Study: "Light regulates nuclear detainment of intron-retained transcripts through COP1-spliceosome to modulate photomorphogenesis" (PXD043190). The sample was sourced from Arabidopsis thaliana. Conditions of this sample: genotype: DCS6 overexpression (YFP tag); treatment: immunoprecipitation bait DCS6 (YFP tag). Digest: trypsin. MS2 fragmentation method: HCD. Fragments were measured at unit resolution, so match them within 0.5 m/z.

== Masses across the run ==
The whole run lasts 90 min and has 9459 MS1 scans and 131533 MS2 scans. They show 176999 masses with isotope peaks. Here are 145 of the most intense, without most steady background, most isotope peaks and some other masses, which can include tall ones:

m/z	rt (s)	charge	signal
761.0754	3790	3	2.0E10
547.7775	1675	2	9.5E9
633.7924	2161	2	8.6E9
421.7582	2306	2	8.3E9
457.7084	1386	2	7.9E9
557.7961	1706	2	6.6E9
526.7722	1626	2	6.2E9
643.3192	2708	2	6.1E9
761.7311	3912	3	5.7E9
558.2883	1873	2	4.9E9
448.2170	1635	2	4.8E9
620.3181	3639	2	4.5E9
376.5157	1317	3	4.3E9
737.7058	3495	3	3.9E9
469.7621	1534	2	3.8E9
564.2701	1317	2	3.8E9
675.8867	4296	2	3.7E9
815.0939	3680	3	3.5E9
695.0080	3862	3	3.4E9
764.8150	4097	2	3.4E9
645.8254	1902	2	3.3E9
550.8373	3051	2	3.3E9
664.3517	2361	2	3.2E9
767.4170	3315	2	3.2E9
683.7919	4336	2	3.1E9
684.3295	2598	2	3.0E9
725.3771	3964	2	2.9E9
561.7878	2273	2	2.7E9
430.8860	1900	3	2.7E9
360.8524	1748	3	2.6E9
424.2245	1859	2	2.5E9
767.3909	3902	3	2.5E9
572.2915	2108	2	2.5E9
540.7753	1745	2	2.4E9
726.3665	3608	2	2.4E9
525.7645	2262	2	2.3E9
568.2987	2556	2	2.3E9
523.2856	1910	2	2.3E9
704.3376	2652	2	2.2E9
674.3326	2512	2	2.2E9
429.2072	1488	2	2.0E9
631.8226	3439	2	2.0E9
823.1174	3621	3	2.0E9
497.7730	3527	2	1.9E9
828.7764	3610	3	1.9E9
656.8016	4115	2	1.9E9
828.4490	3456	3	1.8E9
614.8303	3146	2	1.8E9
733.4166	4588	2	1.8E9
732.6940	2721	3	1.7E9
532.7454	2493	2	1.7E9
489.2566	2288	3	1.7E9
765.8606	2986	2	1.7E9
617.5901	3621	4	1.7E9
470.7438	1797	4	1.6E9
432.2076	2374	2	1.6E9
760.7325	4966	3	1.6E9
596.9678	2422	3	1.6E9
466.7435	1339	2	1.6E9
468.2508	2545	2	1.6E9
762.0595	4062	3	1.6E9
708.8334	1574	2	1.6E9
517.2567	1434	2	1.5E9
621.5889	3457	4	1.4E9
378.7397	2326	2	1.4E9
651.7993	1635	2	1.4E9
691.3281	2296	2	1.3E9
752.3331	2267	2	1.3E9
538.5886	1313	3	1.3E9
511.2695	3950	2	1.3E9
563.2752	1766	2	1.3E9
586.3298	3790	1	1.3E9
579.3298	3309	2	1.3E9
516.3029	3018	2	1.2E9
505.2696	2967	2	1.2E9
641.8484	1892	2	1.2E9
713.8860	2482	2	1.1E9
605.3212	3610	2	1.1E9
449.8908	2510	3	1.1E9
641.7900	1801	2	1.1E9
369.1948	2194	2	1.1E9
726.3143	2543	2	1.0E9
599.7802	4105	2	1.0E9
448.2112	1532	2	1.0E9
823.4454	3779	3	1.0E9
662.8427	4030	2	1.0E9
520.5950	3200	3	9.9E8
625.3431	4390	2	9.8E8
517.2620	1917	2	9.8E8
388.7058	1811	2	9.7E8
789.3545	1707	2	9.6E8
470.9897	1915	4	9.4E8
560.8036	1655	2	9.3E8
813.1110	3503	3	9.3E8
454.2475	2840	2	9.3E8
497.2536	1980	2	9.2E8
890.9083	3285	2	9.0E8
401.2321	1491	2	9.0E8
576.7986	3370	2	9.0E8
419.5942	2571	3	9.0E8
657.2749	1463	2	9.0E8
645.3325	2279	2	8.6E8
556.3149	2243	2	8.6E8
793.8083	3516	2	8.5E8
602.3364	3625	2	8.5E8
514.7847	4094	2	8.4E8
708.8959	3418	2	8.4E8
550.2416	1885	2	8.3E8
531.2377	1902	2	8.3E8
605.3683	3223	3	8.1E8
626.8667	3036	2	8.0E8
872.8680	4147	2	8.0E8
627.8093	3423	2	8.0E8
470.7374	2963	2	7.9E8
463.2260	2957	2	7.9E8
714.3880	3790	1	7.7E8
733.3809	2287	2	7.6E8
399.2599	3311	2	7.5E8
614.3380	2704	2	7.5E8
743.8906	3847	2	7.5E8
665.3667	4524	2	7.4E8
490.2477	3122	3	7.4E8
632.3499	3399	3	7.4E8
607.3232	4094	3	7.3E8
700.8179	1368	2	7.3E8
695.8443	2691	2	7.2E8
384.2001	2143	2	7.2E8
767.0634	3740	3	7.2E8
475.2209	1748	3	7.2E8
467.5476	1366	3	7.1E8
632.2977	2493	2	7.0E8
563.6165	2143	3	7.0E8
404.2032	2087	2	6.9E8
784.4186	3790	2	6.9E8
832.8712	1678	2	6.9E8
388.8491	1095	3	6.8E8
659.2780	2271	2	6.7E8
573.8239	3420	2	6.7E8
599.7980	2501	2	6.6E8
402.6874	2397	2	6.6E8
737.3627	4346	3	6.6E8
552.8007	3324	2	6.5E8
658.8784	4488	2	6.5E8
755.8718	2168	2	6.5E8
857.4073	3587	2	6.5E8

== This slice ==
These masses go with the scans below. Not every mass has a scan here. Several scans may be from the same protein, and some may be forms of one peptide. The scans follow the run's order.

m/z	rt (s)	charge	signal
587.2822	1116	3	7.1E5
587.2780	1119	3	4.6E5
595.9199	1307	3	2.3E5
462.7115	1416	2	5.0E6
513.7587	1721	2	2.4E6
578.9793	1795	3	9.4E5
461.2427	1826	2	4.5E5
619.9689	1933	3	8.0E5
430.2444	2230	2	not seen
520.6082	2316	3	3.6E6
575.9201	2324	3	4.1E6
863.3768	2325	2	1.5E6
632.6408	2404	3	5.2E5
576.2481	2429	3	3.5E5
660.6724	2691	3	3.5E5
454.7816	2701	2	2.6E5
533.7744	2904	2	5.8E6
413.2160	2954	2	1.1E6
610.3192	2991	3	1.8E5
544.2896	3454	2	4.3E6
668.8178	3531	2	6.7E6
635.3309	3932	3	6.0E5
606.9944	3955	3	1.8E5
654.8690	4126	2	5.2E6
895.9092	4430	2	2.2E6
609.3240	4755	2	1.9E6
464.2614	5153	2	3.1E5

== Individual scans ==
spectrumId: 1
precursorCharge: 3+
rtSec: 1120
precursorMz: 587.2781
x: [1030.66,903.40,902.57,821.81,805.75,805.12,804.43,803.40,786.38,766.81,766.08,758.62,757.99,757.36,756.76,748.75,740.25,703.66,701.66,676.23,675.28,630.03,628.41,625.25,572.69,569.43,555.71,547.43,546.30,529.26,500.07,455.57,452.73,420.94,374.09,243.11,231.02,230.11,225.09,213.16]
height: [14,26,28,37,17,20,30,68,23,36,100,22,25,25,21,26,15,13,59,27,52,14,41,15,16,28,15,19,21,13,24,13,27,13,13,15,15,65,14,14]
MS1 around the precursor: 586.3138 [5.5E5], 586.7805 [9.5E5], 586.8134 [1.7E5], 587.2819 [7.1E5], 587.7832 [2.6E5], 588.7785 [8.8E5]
Likeliest peptide: TQEEQNQVQENERK
Match probability: 99%
Other contenders: nothing close
Peak identities: b2-NH3 at 213.16, b2 at 230.11, y4-NH3 at 529.26, y4 at 546.30, y9++ at 572.69, y5 at 675.28, y5 M+1 at 676.23, y11++ at 701.66, y12++ at 766.08, y6-NH3 at 786.38, y6 at 803.40, y6 M+1 at 804.43, y7 at 902.57, y8 at 1030.66

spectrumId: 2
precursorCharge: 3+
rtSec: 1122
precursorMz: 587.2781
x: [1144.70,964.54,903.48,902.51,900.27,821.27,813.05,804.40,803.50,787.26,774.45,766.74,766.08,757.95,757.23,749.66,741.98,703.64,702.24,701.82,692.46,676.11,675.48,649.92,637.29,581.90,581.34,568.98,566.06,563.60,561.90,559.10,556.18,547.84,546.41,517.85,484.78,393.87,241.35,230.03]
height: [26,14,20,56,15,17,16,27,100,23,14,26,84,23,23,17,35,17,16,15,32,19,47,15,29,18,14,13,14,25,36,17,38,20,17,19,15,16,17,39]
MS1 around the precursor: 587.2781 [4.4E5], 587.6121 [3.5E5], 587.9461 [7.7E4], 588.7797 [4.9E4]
The same precursor as scan 1 and at about the same time. Recurring here: that scan's y4, y5, y6, y7, y11++ and y12++.
Likeliest peptide: TQEEQNQVQENERK
Match probability: 99%
Other contenders: nothing close
Peak identities: y4 at 546.41, precursor-H2O+++ at 581.34, y10++ at 637.29, y5 at 675.48, y11-H2O++ at 692.46, y11++ at 701.82, y12++ at 766.08, y6 at 803.50, y6 M+1 at 804.40, y7 at 902.51, y7 M+1 at 903.48, y9 at 1144.70

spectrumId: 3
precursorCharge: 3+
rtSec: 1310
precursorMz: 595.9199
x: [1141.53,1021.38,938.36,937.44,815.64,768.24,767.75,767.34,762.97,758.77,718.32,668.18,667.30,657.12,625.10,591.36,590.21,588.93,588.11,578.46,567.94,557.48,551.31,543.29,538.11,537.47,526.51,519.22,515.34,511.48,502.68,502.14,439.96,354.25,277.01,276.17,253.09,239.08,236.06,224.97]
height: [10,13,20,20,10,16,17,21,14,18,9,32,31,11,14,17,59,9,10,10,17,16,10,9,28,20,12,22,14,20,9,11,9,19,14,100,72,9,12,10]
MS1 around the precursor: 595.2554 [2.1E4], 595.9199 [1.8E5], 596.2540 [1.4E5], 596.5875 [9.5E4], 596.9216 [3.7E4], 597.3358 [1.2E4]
Likeliest peptide: DHTVSATHGDMDQN(deam)TR
Match probability: 95%
Other contenders: nothing close
Peak identities: b2 at 253.09, y2 at 276.17, b3 at 354.25, y4-NH3 or b10-H2O++ at 502.14, b10++ at 511.48, y4 at 519.22, y9++ or b15+++ at 538.11, b11-H2O++ at 567.94, y10++ at 588.11, precursor-H2O+++ at 590.21, y12++ at 667.30, y14++ at 767.34, y8 at 937.44, b10 at 1021.38

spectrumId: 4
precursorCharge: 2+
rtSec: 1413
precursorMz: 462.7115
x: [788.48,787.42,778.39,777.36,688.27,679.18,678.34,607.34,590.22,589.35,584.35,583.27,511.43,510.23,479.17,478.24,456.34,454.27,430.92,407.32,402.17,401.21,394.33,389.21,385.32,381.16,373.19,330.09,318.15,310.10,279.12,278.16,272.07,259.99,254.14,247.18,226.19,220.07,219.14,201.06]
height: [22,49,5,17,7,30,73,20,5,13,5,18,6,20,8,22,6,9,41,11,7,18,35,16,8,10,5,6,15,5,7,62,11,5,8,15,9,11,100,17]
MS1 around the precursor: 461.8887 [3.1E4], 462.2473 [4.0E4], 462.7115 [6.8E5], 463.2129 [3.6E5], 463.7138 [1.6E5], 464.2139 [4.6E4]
Likeliest peptide: M(ox)VAEAEMK
Match probability: 99%
Other contenders: nothing close
Peak identities: a2 at 219.14, b2 at 247.18, y2 at 278.16, b3 at 318.15, y3-H2O or y7++ at 389.21, y3 at 407.32, y4 at 478.24, y4 M+1 at 479.17, y5-H2O at 589.35, y5 at 607.34, y6 at 678.34, y6 M+1 at 679.18, y7 at 777.36

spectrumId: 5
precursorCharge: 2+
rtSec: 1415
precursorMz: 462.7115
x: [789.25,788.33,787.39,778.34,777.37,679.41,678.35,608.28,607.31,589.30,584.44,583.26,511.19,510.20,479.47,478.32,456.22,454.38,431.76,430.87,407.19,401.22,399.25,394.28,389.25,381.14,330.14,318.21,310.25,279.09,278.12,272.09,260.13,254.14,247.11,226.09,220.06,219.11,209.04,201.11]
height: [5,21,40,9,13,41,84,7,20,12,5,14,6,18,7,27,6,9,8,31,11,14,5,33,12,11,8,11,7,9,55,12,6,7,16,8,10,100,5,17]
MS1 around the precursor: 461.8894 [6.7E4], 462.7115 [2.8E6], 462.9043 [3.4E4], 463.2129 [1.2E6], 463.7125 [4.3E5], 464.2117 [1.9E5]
Same precursor as scan 4 and at about the same time. Recurring here: scan 4's b2, b3, y2, y3, y4, y5, y6 and y7.
Likeliest peptide: M(ox)VAEAEMK
Match probability: 99%
Other contenders: nothing close
Peak identities: a2 at 219.11, b2 at 247.11, y2-H2O at 260.13, y2 at 278.12, b3 at 318.21, y3-H2O or y7++ at 389.25, y3 at 407.19, y4 at 478.32, y4 M+1 at 479.47, y5-H2O at 589.30, y5 at 607.31, y5 M+1 at 608.28, y6 at 678.35, y6 M+1 at 679.41, y7 at 777.37, b7 at 778.34

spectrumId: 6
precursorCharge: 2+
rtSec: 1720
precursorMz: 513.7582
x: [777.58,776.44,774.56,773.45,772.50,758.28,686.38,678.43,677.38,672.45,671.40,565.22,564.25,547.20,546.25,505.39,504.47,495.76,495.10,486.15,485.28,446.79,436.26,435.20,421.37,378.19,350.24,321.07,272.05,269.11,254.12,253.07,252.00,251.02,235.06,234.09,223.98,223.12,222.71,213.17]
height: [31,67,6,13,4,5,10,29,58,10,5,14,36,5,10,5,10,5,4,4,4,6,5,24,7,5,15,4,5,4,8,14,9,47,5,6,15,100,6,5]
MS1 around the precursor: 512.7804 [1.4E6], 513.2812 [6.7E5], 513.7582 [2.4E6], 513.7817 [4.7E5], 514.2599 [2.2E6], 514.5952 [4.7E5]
Likeliest peptide: SYVIEGGSSK
Match probability: 99%
Other contenders: nothing close
Peak identities: a2 at 223.12, y2 at 234.09, b2 at 251.02, y3 at 321.07, b3 at 350.24, y4 at 378.19, y5 at 435.20, y5 M+1 at 436.26, y6-H2O at 546.25, y6 at 564.25, y6 M+1 at 565.22, y7 at 677.38, y7 M+1 at 678.43, y8 at 776.44, y8 M+1 at 777.58

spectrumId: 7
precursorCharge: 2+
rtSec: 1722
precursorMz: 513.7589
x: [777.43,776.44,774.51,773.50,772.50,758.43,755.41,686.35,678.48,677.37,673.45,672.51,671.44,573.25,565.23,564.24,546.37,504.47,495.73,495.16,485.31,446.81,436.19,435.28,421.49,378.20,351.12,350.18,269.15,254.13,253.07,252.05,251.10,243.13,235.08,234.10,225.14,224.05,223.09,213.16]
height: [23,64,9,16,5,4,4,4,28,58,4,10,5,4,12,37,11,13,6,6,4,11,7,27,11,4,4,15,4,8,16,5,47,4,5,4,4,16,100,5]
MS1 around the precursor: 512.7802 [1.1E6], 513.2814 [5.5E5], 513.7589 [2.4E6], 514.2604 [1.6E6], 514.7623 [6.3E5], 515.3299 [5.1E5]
The same precursor as scan 6 and at about the same time. Recurring here: that scan's b2, b3, y4, y5, y6, y7 and y8.
Likeliest peptide: SYVIEGGSSK
Match probability: 99%
Other contenders: nothing close
Peak identities: a2 at 223.09, b2 at 251.10, b3 at 350.18, b3 M+1 at 351.12, y4 at 378.20, y5 at 435.28, y5 M+1 at 436.19, y6 at 564.24, y6 M+1 at 565.23, y7 at 677.37, y7 M+1 at 678.48, y8-H2O at 758.43, y8 at 776.44, y8 M+1 at 777.43

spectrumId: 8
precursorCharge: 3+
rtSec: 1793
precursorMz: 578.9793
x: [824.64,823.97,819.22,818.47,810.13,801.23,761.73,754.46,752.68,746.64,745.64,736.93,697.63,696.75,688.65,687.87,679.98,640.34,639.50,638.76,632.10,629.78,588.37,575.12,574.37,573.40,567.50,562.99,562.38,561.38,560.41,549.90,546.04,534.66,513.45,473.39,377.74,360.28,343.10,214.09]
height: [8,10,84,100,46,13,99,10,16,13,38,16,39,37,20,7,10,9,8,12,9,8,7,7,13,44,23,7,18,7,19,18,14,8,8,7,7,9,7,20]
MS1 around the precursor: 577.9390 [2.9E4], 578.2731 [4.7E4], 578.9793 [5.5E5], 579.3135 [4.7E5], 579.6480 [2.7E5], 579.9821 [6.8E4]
Likeliest peptide: VNELRPGTNGHSLNVK
Match probability: 99%
Other contenders: nothing close
Peak identities: b2 at 214.09, y3 at 360.28, y7++ at 377.74, y4 at 473.39, y15+++ at 546.04, y5 at 560.41, y5 M+1 at 561.38, y11++ at 562.38, precursor-H2O+++ at 573.40, b11++ at 588.37, b12++ at 632.10, y12++ at 640.34, b13++ at 688.65, y13++ at 696.75, b14++ at 745.64, y14-H2O++ at 752.68, y7 at 754.46, y14++ at 761.73, y15++ at 818.47

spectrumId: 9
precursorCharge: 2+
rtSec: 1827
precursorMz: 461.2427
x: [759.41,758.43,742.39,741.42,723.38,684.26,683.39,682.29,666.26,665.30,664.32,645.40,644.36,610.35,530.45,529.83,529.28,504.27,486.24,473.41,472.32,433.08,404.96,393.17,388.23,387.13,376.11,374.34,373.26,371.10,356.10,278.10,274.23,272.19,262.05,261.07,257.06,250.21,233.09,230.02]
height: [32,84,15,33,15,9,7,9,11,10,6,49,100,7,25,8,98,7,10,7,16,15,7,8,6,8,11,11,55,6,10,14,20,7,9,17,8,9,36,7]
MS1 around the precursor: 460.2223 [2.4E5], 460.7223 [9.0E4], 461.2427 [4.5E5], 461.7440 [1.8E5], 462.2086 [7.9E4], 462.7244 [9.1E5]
Likeliest peptide: YNDGVVVR
Match probability: 99%
Other contenders: nothing close
Peak identities: a2 at 250.21, y2-NH3 at 257.06, b2-NH3 at 261.07, y2 at 274.23, b2 at 278.10, y3 at 373.26, y3 M+1 at 374.34, b3-NH3 at 376.11, b3 at 393.17, b4-NH3 at 433.08, y4 at 472.32, y4 M+1 at 473.41, y5 at 529.28, y6 at 644.36, y6 M+1 at 645.40, y7-NH3 at 741.42, y7-NH3 M+1 at 742.39, y7 at 758.43, y7 M+1 at 759.41

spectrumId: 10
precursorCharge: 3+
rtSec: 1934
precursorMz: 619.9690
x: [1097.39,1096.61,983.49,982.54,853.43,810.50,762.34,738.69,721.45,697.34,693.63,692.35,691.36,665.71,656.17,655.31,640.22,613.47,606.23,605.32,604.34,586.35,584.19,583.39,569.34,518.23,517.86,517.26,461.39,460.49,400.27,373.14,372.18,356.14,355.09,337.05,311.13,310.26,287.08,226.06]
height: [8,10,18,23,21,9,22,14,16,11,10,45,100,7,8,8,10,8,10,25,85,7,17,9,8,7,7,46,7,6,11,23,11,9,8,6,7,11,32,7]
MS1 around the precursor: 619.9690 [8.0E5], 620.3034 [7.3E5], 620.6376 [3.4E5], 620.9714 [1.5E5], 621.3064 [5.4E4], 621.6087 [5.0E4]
Likeliest peptide: DGNIKPLDENASSGSPTR
Match probability: 99%
Other contenders: nothing close
Peak identities: b3 at 287.08, y3-NH3 at 356.14, a4 at 372.18, y3 at 373.14, b4 at 400.27, y5 at 517.26, b11++ at 584.19, y6-H2O at 586.35, y6 at 604.34, y6 M+1 at 605.32, y13++ at 665.71, y7 at 691.36, y7 M+1 at 692.35, y8 at 762.34, b8 at 853.43, b9 at 982.54, b9 M+1 at 983.49, b10 at 1096.61

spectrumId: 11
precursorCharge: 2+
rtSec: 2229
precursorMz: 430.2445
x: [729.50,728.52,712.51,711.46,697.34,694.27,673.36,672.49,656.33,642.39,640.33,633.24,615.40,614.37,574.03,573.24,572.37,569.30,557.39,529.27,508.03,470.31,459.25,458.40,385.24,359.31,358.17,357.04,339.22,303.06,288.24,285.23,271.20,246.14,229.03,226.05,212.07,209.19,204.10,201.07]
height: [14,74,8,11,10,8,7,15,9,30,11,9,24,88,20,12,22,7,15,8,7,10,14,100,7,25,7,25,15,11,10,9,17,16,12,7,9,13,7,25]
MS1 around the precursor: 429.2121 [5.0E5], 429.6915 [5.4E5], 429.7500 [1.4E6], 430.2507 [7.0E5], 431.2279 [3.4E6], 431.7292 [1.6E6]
Likeliest peptide: MNGVVAIR
Match probability: 99%
Other contenders: nothing close
Peak identities: b2-NH3 at 229.03, b2 at 246.14, y2-NH3 at 271.20, b3-H2O at 285.23, y2 at 288.24, b3 at 303.06, y3 at 359.31, b4-NH3 at 385.24, y4 at 458.40, y4 M+1 at 459.25, y5 at 557.39, b6 at 572.37, y6 at 614.37, y6 M+1 at 615.40, y7-NH3 at 711.46, y7 at 728.52, y7 M+1 at 729.50

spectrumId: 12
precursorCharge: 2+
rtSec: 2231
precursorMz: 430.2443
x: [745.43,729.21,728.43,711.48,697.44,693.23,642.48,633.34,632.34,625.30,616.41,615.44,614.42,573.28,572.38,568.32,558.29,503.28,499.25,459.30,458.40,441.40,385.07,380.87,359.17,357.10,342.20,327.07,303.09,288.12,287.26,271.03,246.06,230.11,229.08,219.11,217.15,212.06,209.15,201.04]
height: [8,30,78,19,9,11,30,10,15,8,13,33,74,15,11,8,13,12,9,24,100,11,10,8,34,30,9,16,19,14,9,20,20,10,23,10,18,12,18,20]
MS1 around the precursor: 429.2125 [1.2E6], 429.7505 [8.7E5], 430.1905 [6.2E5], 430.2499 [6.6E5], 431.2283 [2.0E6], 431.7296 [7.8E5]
Same precursor as scan 11 and at about the same time. Shared peaks include scan 11's b2, b3, b6, y2, y3, y4, y6 and y7.
Likeliest peptide: MNGVVAIR
Match probability: 99%
Other contenders: nothing close
Peak identities: b2-NH3 at 229.08, b2 at 246.06, y2 at 288.12, b3 at 303.09, y3-NH3 at 342.20, y3 at 359.17, b4-NH3 at 385.07, y4 at 458.40, y4 M+1 at 459.30, b6 at 572.38, y6 at 614.42, y6 M+1 at 615.44, y7 at 728.43

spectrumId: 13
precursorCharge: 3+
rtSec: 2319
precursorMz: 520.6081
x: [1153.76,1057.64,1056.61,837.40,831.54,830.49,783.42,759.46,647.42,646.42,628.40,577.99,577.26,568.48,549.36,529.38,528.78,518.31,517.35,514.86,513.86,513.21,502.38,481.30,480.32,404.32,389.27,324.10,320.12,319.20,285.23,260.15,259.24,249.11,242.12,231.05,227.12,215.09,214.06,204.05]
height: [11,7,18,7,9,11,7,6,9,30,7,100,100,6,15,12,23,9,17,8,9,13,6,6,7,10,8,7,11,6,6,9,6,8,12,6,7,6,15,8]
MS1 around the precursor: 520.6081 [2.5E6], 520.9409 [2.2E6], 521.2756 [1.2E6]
Likeliest peptide: SATM(ox)PPEALEITRK
Match probability: 99%
Other contenders: nothing close
Peak identities: b4++ at 204.05, b3-H2O at 242.12, y4++ at 259.24, b3 at 260.15, y2-H2O at 285.23, y3 at 404.32, y8++ at 480.32, b10-H2O++ at 513.21, y4 at 517.35, y9++ at 528.78, y10-H2O++ at 568.48, y10++ at 577.26, y5-H2O at 628.40, y5 at 646.42, y5 M+1 at 647.42, y6 at 759.46, b8-H2O at 783.42, y7 at 830.49, y9 at 1056.61, y9 M+1 at 1057.64, y10 at 1153.76

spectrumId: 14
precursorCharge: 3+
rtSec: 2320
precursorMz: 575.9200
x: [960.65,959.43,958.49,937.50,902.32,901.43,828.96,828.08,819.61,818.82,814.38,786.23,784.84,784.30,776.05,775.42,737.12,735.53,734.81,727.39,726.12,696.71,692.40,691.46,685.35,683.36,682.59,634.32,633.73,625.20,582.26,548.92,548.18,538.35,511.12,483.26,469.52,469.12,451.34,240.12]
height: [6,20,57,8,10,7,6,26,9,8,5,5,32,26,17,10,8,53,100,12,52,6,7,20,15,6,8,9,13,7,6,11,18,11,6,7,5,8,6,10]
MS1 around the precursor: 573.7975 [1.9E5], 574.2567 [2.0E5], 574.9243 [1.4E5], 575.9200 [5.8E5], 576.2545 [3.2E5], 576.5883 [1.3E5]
Likeliest peptide: ASVSDNGHGSEFSFER
Match probability: 99%
Other contenders: nothing close
Peak identities: b3-H2O at 240.12, y4 at 538.35, y9++ at 548.18, y11++ at 633.73, y5 at 685.35, y12++ at 691.46, y13-H2O++ at 726.12, y13++ at 734.81, y14-H2O++ at 775.42, y14++ at 784.84, y6 at 814.38, y15++ at 828.08, y7 at 901.43, y8 at 958.49, y8 M+1 at 959.43

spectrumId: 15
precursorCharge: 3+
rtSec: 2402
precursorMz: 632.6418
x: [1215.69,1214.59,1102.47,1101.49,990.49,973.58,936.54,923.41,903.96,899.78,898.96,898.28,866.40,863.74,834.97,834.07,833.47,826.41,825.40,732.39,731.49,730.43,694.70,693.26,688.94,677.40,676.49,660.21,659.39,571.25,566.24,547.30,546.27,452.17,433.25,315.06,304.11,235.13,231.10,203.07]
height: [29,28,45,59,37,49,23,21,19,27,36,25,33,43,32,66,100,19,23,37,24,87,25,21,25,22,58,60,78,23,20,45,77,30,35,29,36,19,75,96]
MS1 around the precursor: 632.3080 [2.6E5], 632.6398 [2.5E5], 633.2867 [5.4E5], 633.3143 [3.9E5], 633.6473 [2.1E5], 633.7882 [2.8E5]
Likeliest peptide: TENEAHIQNEALLEER
Match probability: 99%
Other contenders: nothing close
Peak identities: a2 at 203.07, b2 at 231.10, y2 at 304.11, y3 at 433.25, y4 at 546.27, y5 at 659.39, y11++ at 676.49, y6 at 730.43, y6 M+1 at 731.49, b13++ at 732.39, y14++ at 833.47, y15++ at 898.28, b8 at 923.41, y8 at 973.58, y9 at 1101.49, y9 M+1 at 1102.47, y10 at 1214.59

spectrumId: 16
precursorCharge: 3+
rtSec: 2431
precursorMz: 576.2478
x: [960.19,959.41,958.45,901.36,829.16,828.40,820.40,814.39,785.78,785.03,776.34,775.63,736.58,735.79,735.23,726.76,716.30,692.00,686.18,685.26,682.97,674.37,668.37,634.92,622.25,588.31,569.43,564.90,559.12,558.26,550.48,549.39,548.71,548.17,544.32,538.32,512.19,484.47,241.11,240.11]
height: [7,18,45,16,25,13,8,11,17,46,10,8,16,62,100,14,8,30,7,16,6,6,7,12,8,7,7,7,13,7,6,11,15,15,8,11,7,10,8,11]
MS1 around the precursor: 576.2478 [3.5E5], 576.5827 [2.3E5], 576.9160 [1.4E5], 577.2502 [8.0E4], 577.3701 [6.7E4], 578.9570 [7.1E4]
Compared with scan 14, this peptide measures about 0.98 Da heavier. The peaks in common include scan 14's y4, y5, y6, y7, y8, y13++, y14++ and y15++.
Likeliest peptide: ASVSDN(deam)GHGSEFSFER
Match probability: 90%
Other contenders: nothing close
Peak identities: b3-H2O at 240.11, y4 at 538.32, y9++ at 548.71, b6-NH3 at 558.26, y5-NH3 at 668.37, y12-H2O++ at 682.97, y5 at 685.26, y5 M+1 at 686.18, y12++ at 692.00, y13-NH3++ or y13-H2O++ at 726.76, y13++ at 735.23, y14++ at 785.03, y6 at 814.39, y15++ at 828.40, y7 at 901.36, y8 at 958.45, y8 M+1 at 959.41

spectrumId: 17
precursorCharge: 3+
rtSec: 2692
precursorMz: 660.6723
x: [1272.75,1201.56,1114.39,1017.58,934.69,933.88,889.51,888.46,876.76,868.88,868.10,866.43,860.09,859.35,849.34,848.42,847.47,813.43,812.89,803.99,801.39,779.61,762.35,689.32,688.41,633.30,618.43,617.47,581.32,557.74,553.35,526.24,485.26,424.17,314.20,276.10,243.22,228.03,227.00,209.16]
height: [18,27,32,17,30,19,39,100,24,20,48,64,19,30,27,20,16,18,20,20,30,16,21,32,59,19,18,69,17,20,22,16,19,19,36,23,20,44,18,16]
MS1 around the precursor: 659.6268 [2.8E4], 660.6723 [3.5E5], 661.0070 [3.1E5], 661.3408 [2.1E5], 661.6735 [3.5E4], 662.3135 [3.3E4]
Likeliest peptide: LNQSQHASPESLAIEVEK
Match probability: 99%
Other contenders: nothing close
Peak identities: b2 at 228.03, y2 at 276.10, y10++ at 557.74, b11-H2O++ at 581.32, y5 at 617.47, y5 M+1 at 618.43, y6 at 688.41, y6 M+1 at 689.32, b7-NH3 at 762.35, y7 at 801.39, y15++ at 812.89, b8-H2O at 848.42, b8-NH3 at 849.34, b8 at 866.43, y16-H2O++ at 868.10, y16++ at 876.76, y8 at 888.46, y8 M+1 at 889.51, y17++ at 933.88, y9 at 1017.58, y10 at 1114.39, y11 at 1201.56, y12 at 1272.75

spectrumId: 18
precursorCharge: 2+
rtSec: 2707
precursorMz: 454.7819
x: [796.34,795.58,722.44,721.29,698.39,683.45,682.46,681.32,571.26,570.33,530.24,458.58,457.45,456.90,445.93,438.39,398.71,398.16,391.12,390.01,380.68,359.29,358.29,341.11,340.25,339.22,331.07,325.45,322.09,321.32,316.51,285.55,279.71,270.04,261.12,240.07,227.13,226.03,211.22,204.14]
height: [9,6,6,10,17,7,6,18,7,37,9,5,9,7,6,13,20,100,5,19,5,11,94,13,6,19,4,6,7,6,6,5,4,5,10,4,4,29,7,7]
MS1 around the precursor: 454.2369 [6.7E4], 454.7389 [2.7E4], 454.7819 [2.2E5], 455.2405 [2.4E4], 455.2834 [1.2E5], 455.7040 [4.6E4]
Likeliest peptide: LPQLVPGGK
Match probability: 99%
Other contenders: nothing close
Peak identities: y2 at 204.14, b2 at 211.22, y3 at 261.12, b3-H2O at 321.32, b3-NH3 at 322.09, b3 at 339.22, y4 at 358.29, y4 M+1 at 359.29, y8++ at 398.16, precursor-H2O++ at 445.93, y5 at 457.45, y6 at 570.33, y6 M+1 at 571.26, y7-NH3 at 681.32, y7-NH3 M+1 at 682.46, y7 at 698.39, y8 at 795.58

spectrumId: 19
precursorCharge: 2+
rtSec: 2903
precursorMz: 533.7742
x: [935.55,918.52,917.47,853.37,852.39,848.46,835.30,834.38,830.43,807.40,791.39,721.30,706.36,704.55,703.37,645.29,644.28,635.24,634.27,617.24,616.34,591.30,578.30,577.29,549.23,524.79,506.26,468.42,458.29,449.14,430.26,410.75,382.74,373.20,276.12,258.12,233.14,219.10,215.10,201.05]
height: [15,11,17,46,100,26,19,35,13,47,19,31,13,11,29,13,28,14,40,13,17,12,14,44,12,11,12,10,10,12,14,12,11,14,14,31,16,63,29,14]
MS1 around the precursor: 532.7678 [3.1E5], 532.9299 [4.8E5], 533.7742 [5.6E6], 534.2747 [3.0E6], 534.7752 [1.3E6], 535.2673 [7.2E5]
Likeliest peptide: TIKDEGFGSL
Match probability: 99%
Other contenders: nothing close
Peak identities: b2 at 215.10, y2 at 219.10, y3-H2O at 258.12, y3 at 276.12, a4 at 430.26, b4 at 458.29, b9++ at 468.42, precursor-H2O++ at 524.79, y6-H2O at 591.30, a6 at 616.34, b6 at 644.28, b6 M+1 at 645.29, b7 at 791.39, b8-H2O at 830.43, b8 at 848.46, y8 at 852.39, y8 M+1 at 853.37, b9-H2O at 917.47, b9-H2O M+1 at 918.52, b9 at 935.55

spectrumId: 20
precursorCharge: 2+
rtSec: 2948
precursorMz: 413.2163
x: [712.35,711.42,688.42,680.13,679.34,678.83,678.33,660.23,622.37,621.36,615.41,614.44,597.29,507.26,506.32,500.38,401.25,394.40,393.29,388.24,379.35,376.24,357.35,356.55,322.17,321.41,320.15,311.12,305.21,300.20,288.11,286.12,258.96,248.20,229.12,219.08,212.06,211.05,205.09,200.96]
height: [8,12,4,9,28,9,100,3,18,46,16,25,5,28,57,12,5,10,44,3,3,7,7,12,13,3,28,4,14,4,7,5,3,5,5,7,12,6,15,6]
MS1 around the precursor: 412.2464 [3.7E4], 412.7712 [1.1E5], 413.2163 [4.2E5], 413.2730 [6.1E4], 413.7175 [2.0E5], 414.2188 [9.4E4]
Likeliest peptide: FGDIAFR
Match probability: 99%
Other contenders: nothing close
Peak identities: b2 at 205.09, y2-NH3 at 305.21, b3 at 320.15, y2 at 322.17, y3-NH3 at 376.24, y3 at 393.29, y3 M+1 at 394.40, y4 at 506.32, y5 at 621.36, y5 M+1 at 622.37, y6 at 678.33

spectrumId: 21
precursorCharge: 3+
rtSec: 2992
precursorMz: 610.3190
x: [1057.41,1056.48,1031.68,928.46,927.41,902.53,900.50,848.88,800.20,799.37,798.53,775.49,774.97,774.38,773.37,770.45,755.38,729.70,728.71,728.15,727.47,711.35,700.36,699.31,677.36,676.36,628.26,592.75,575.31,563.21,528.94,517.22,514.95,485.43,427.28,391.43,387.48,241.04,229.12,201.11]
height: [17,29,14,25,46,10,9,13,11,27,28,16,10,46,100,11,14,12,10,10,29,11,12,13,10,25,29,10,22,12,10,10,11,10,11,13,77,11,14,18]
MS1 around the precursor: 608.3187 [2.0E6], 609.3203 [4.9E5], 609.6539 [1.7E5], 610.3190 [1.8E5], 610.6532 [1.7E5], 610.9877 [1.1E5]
Likeliest peptide: WGRVEVAEEPTDITVK
Match probability: 99%
Other contenders: nothing close
Peak identities: b3++ at 201.11, y2-NH3 at 229.12, y7++ at 387.48, b9++ at 528.94, y5 at 575.31, b5 at 628.26, y6 at 676.36, y6 M+1 at 677.36, b6 at 727.47, y7-H2O at 755.38, y7 at 773.37, y7 M+1 at 774.38, b7 at 798.53, y8 at 902.53, b8 at 927.41, b8 M+1 at 928.46, b9 at 1056.48, b9 M+1 at 1057.41

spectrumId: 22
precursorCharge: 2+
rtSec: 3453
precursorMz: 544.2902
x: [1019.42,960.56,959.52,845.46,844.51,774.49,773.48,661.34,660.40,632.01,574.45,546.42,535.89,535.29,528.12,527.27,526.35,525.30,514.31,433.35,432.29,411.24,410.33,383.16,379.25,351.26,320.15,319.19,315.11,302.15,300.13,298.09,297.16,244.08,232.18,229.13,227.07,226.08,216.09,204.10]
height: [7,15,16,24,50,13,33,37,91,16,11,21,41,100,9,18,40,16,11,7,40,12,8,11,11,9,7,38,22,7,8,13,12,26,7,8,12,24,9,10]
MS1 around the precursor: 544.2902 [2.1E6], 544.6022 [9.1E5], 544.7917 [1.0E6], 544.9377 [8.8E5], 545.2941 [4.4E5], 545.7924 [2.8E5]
Likeliest peptide: QDALDLISGR
Match probability: 99%
Other contenders: nothing close
Peak identities: a2 at 216.09, b2-H2O at 226.08, y2 at 232.18, b2 at 244.08, b3-H2O at 297.16, b3-NH3 at 298.09, y3-NH3 at 302.15, b3 at 315.11, y3 at 319.19, b4-H2O at 410.33, b4-NH3 at 411.24, y4 at 432.29, y4 M+1 at 433.35, b5-H2O at 525.30, precursor-H2O++ at 535.29, y6 at 660.40, y6 M+1 at 661.34, y7 at 773.48, y7 M+1 at 774.49, y8 at 844.51, y8 M+1 at 845.46, y9 at 959.52

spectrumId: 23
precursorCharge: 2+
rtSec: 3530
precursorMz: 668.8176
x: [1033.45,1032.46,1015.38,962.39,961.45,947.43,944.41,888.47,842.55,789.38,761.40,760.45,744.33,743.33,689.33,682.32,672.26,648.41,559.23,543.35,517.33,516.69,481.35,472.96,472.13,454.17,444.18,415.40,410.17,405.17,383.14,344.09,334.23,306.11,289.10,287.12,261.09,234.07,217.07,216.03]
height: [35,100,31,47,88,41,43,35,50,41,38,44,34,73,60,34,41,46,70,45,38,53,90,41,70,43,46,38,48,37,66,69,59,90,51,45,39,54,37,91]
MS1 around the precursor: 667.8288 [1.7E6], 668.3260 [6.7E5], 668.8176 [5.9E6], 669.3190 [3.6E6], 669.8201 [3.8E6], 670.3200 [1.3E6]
Likeliest peptide: WFAGNLASGGAAGAS
Match probability: 99%
Other contenders: nothing close
Peak identities: y3 at 234.07, a2 at 306.11, b2 at 334.23, b3 at 405.17, b4-H2O at 444.18, b5-NH3 at 559.23, y9 at 648.41, b6 at 689.33, b7 at 760.45, y10 at 761.40, b10 at 961.45, b10 M+1 at 962.39, b11 at 1032.46, b11 M+1 at 1033.45

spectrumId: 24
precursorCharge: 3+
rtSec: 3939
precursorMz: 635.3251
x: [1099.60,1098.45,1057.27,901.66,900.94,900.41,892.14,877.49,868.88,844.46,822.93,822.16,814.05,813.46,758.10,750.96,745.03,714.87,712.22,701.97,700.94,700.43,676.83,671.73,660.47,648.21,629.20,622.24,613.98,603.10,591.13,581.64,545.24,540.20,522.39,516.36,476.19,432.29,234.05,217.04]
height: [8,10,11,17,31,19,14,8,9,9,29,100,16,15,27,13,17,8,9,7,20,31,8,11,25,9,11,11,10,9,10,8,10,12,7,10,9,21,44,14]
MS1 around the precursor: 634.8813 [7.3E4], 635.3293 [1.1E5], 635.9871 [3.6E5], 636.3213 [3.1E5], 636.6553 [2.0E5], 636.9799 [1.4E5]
Relative to scan 22, the neutral mass is about 816.39 Da heavier. Shared peaks include scan 22's y4, y6 and y8.
Likeliest peptide: NFQDGVRQDALDLISGR
Match probability: 99%
Other contenders: nothing close
Peak identities: a2 at 234.05, y4 at 432.29, y5 or b5-NH3 at 545.24, y11++ at 622.24, y6 at 660.47, y13++ at 700.43, y14++ at 758.10, y15++ at 822.16, y8 at 844.46

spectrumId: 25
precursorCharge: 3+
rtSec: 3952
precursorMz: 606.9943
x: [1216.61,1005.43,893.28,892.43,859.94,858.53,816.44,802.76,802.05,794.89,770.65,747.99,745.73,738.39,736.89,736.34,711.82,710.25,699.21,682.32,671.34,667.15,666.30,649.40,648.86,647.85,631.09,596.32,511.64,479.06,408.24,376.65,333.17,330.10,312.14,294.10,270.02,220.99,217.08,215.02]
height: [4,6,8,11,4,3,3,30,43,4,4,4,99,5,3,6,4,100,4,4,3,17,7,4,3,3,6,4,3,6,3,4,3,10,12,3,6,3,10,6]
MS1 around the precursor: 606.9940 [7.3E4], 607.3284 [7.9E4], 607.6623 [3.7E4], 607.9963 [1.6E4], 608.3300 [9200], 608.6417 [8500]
Likeliest peptide: DTLASGLRIPLSGSFER
Match probability: 99%
Other contenders: nothing close
Peak identities: b2 at 217.08, b3-H2O at 312.14, b3 at 330.10, y12++ at 666.30, y6 at 682.32, y13++ at 710.25, y14-H2O++ at 736.34, y14++ at 745.73, y15++ at 802.05, y8 at 892.43, y9 at 1005.43

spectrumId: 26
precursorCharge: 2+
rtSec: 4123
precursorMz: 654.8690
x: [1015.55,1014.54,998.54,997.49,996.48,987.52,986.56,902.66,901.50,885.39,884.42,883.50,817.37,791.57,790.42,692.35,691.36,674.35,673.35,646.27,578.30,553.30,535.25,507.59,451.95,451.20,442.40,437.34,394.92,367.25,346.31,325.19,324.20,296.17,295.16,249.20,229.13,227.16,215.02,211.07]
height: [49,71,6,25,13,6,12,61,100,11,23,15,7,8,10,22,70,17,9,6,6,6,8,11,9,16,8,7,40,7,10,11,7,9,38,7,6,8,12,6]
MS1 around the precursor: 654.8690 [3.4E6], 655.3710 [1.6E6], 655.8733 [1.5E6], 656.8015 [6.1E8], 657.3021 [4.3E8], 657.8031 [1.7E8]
Likeliest peptide: QTHPNLPLILY
Match probability: 99%
Other contenders: nothing close
Peak identities: y2 at 295.16, b6++ at 346.31, b3 at 367.25, b7++ at 394.92, b8++ at 451.20, b5 at 578.30, b6-H2O at 673.35, b6-NH3 at 674.35, b6 at 691.36, b6 M+1 at 692.35, b8-H2O at 883.50, b8-NH3 at 884.42, b8-NH3 M+1 at 885.39, b8 at 901.50, b8 M+1 at 902.66, a9 at 986.56, b9-H2O at 996.48, b9-NH3 at 997.49, b9-NH3 M+1 at 998.54, b9 at 1014.54, b9 M+1 at 1015.55

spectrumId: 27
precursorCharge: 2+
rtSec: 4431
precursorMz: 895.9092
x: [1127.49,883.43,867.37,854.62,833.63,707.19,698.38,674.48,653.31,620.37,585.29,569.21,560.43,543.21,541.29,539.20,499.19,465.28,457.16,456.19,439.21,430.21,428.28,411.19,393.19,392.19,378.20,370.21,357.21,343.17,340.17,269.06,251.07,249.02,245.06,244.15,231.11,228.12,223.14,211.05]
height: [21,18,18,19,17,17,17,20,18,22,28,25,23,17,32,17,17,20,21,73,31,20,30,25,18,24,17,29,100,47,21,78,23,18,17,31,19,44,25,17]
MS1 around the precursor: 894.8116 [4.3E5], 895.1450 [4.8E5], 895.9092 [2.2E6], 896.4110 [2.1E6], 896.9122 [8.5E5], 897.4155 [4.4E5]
Likeliest peptide: LNEVLEGQDEFFTSY
Match probability: 99%
Other contenders: nothing close
Peak identities: b2-NH3 at 211.05, b2 at 228.12, y2-H2O at 251.07, y2 at 269.06, b3-NH3 at 340.17, b3 at 357.21, y3 at 370.21, a4 at 428.28, b4-NH3 at 439.21, b4 at 456.19, b4 M+1 at 457.16, y4-H2O at 499.19, a5 at 541.29, b5 at 569.21, b6 at 698.38, b8 at 883.43, b10 at 1127.49

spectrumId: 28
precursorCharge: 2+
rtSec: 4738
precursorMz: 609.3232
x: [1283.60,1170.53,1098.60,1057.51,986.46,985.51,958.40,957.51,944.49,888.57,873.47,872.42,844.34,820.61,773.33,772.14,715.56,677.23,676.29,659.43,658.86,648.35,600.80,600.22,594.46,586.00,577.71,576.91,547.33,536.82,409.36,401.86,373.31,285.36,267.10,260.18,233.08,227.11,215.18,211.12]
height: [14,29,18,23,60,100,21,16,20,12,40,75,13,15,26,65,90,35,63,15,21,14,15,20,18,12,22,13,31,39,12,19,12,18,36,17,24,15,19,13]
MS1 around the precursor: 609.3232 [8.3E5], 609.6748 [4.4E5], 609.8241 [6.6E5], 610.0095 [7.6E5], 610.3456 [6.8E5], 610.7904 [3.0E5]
Likeliest peptide: unknown

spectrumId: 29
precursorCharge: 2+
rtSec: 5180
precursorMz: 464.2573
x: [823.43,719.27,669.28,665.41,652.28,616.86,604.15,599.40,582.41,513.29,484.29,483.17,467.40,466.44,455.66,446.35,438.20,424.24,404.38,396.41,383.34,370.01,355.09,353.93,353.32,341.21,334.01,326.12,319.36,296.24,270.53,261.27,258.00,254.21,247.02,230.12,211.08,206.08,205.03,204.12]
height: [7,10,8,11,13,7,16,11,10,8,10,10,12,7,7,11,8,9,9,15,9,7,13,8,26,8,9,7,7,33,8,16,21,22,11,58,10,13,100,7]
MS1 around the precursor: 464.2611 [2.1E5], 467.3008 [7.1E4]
Likeliest peptide: unassigned

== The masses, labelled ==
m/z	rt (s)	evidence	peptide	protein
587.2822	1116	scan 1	TQEEQNQVQENERK	NOC3
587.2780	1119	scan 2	TQEEQNQVQENERK	NOC3
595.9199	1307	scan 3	DHTVSATHGDMDQN(deam)TR	EIF4A1 (or a close relative)
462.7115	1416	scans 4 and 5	M(ox)VAEAEMK	CHLM
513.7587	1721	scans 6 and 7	SYVIEGGSSK	HEME2
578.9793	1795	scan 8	VNELRPGTNGHSLNVK	F20B24.1 (Q9SGZ2)
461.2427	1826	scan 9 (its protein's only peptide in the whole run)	YNDGVVVR	NRPA2 (rests on one peptide)
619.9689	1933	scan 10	DGNIKPLDENASSGSPTR	SAC8
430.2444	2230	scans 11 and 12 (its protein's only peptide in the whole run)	MNGVVAIR	ASCH domain-containing protein (A0A654F3P9) (rests on one peptide)
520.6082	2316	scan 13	SATM(ox)PPEALEITRK	EIF4A1 (or a close relative)
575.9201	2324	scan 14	ASVSDNGHGSEFSFER	PVA11
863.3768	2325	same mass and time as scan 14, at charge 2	ASVSDNGHGSEFSFER	PVA11
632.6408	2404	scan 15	TENEAHIQNEALLEER	Mitochondrial ATP synthase D chain-related protein (Q682E1)
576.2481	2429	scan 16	ASVSDN(deam)GHGSEFSFER	PVA11
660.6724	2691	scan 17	LNQSQHASPESLAIEVEK	Mitochondrial ATP synthase D chain-related protein (Q682E1)
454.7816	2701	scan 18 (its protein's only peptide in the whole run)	LPQLVPGGK	At5g19500 (Q5PP33) (rests on one peptide)
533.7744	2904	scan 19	TIKDEGFGSL	AAC1
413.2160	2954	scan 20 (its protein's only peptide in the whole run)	FGDIAFR	BSK2 (rests on one peptide)
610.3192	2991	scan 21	WGRVEVAEEPTDITVK	F20B24.1 (Q9SGZ2)
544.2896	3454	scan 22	QDALDLISGR	SAC8
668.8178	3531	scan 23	WFAGNLASGGAAGAS	AAC1 (or a close relative)
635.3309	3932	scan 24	NFQDGVRQDALDLISGR	SAC8
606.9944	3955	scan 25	DTLASGLRIPLSGSFER	PAP13
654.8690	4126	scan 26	QTHPNLPLILY	HEME2
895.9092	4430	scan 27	LNEVLEGQDEFFTSY	EIF4A1
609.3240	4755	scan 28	unassigned	-
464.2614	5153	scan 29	unassigned	-

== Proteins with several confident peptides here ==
- Scans 3, 13 and 27: 3 peptides of Eukaryotic initiation factor 4A-1 (EIF4A1, P41376). These scans cover residues 20-34, 219-232 and 302-317 of its 412 residues. 2 of the peptides could also come from a close relative.
- Scans 6, 7 and 26: 2 peptides of Uroporphyrinogen decarboxylase 2, chloroplastic (HEME2, O22886). These scans cover residues 200-209 and 283-293 of its 394 residues.
- Scans 8 and 21: 2 peptides of F20B24.1 (Q9SGZ2). These scans cover residues 30-45 and 149-164 of its 181 residues.
- Scans 10, 22 and 24: 3 peptides of Phosphoinositide phosphatase SAC8 (SAC8, Q96328). These scans cover residues 43-60 and 489-505 of its 588 residues.
- Scans 15 and 17: 2 peptides of Mitochondrial ATP synthase D chain-related protein (At2g38580, Q682E1). These scans cover residues 177-192 and 366-383 of its 482 residues.
- Scans 19 and 23: 2 peptides of ADP,ATP carrier protein 1, mitochondrial (AAC1, P31167). These scans cover residues 134-143 and 184-198 of its 381 residues. 1 of the peptides could also come from a close relative.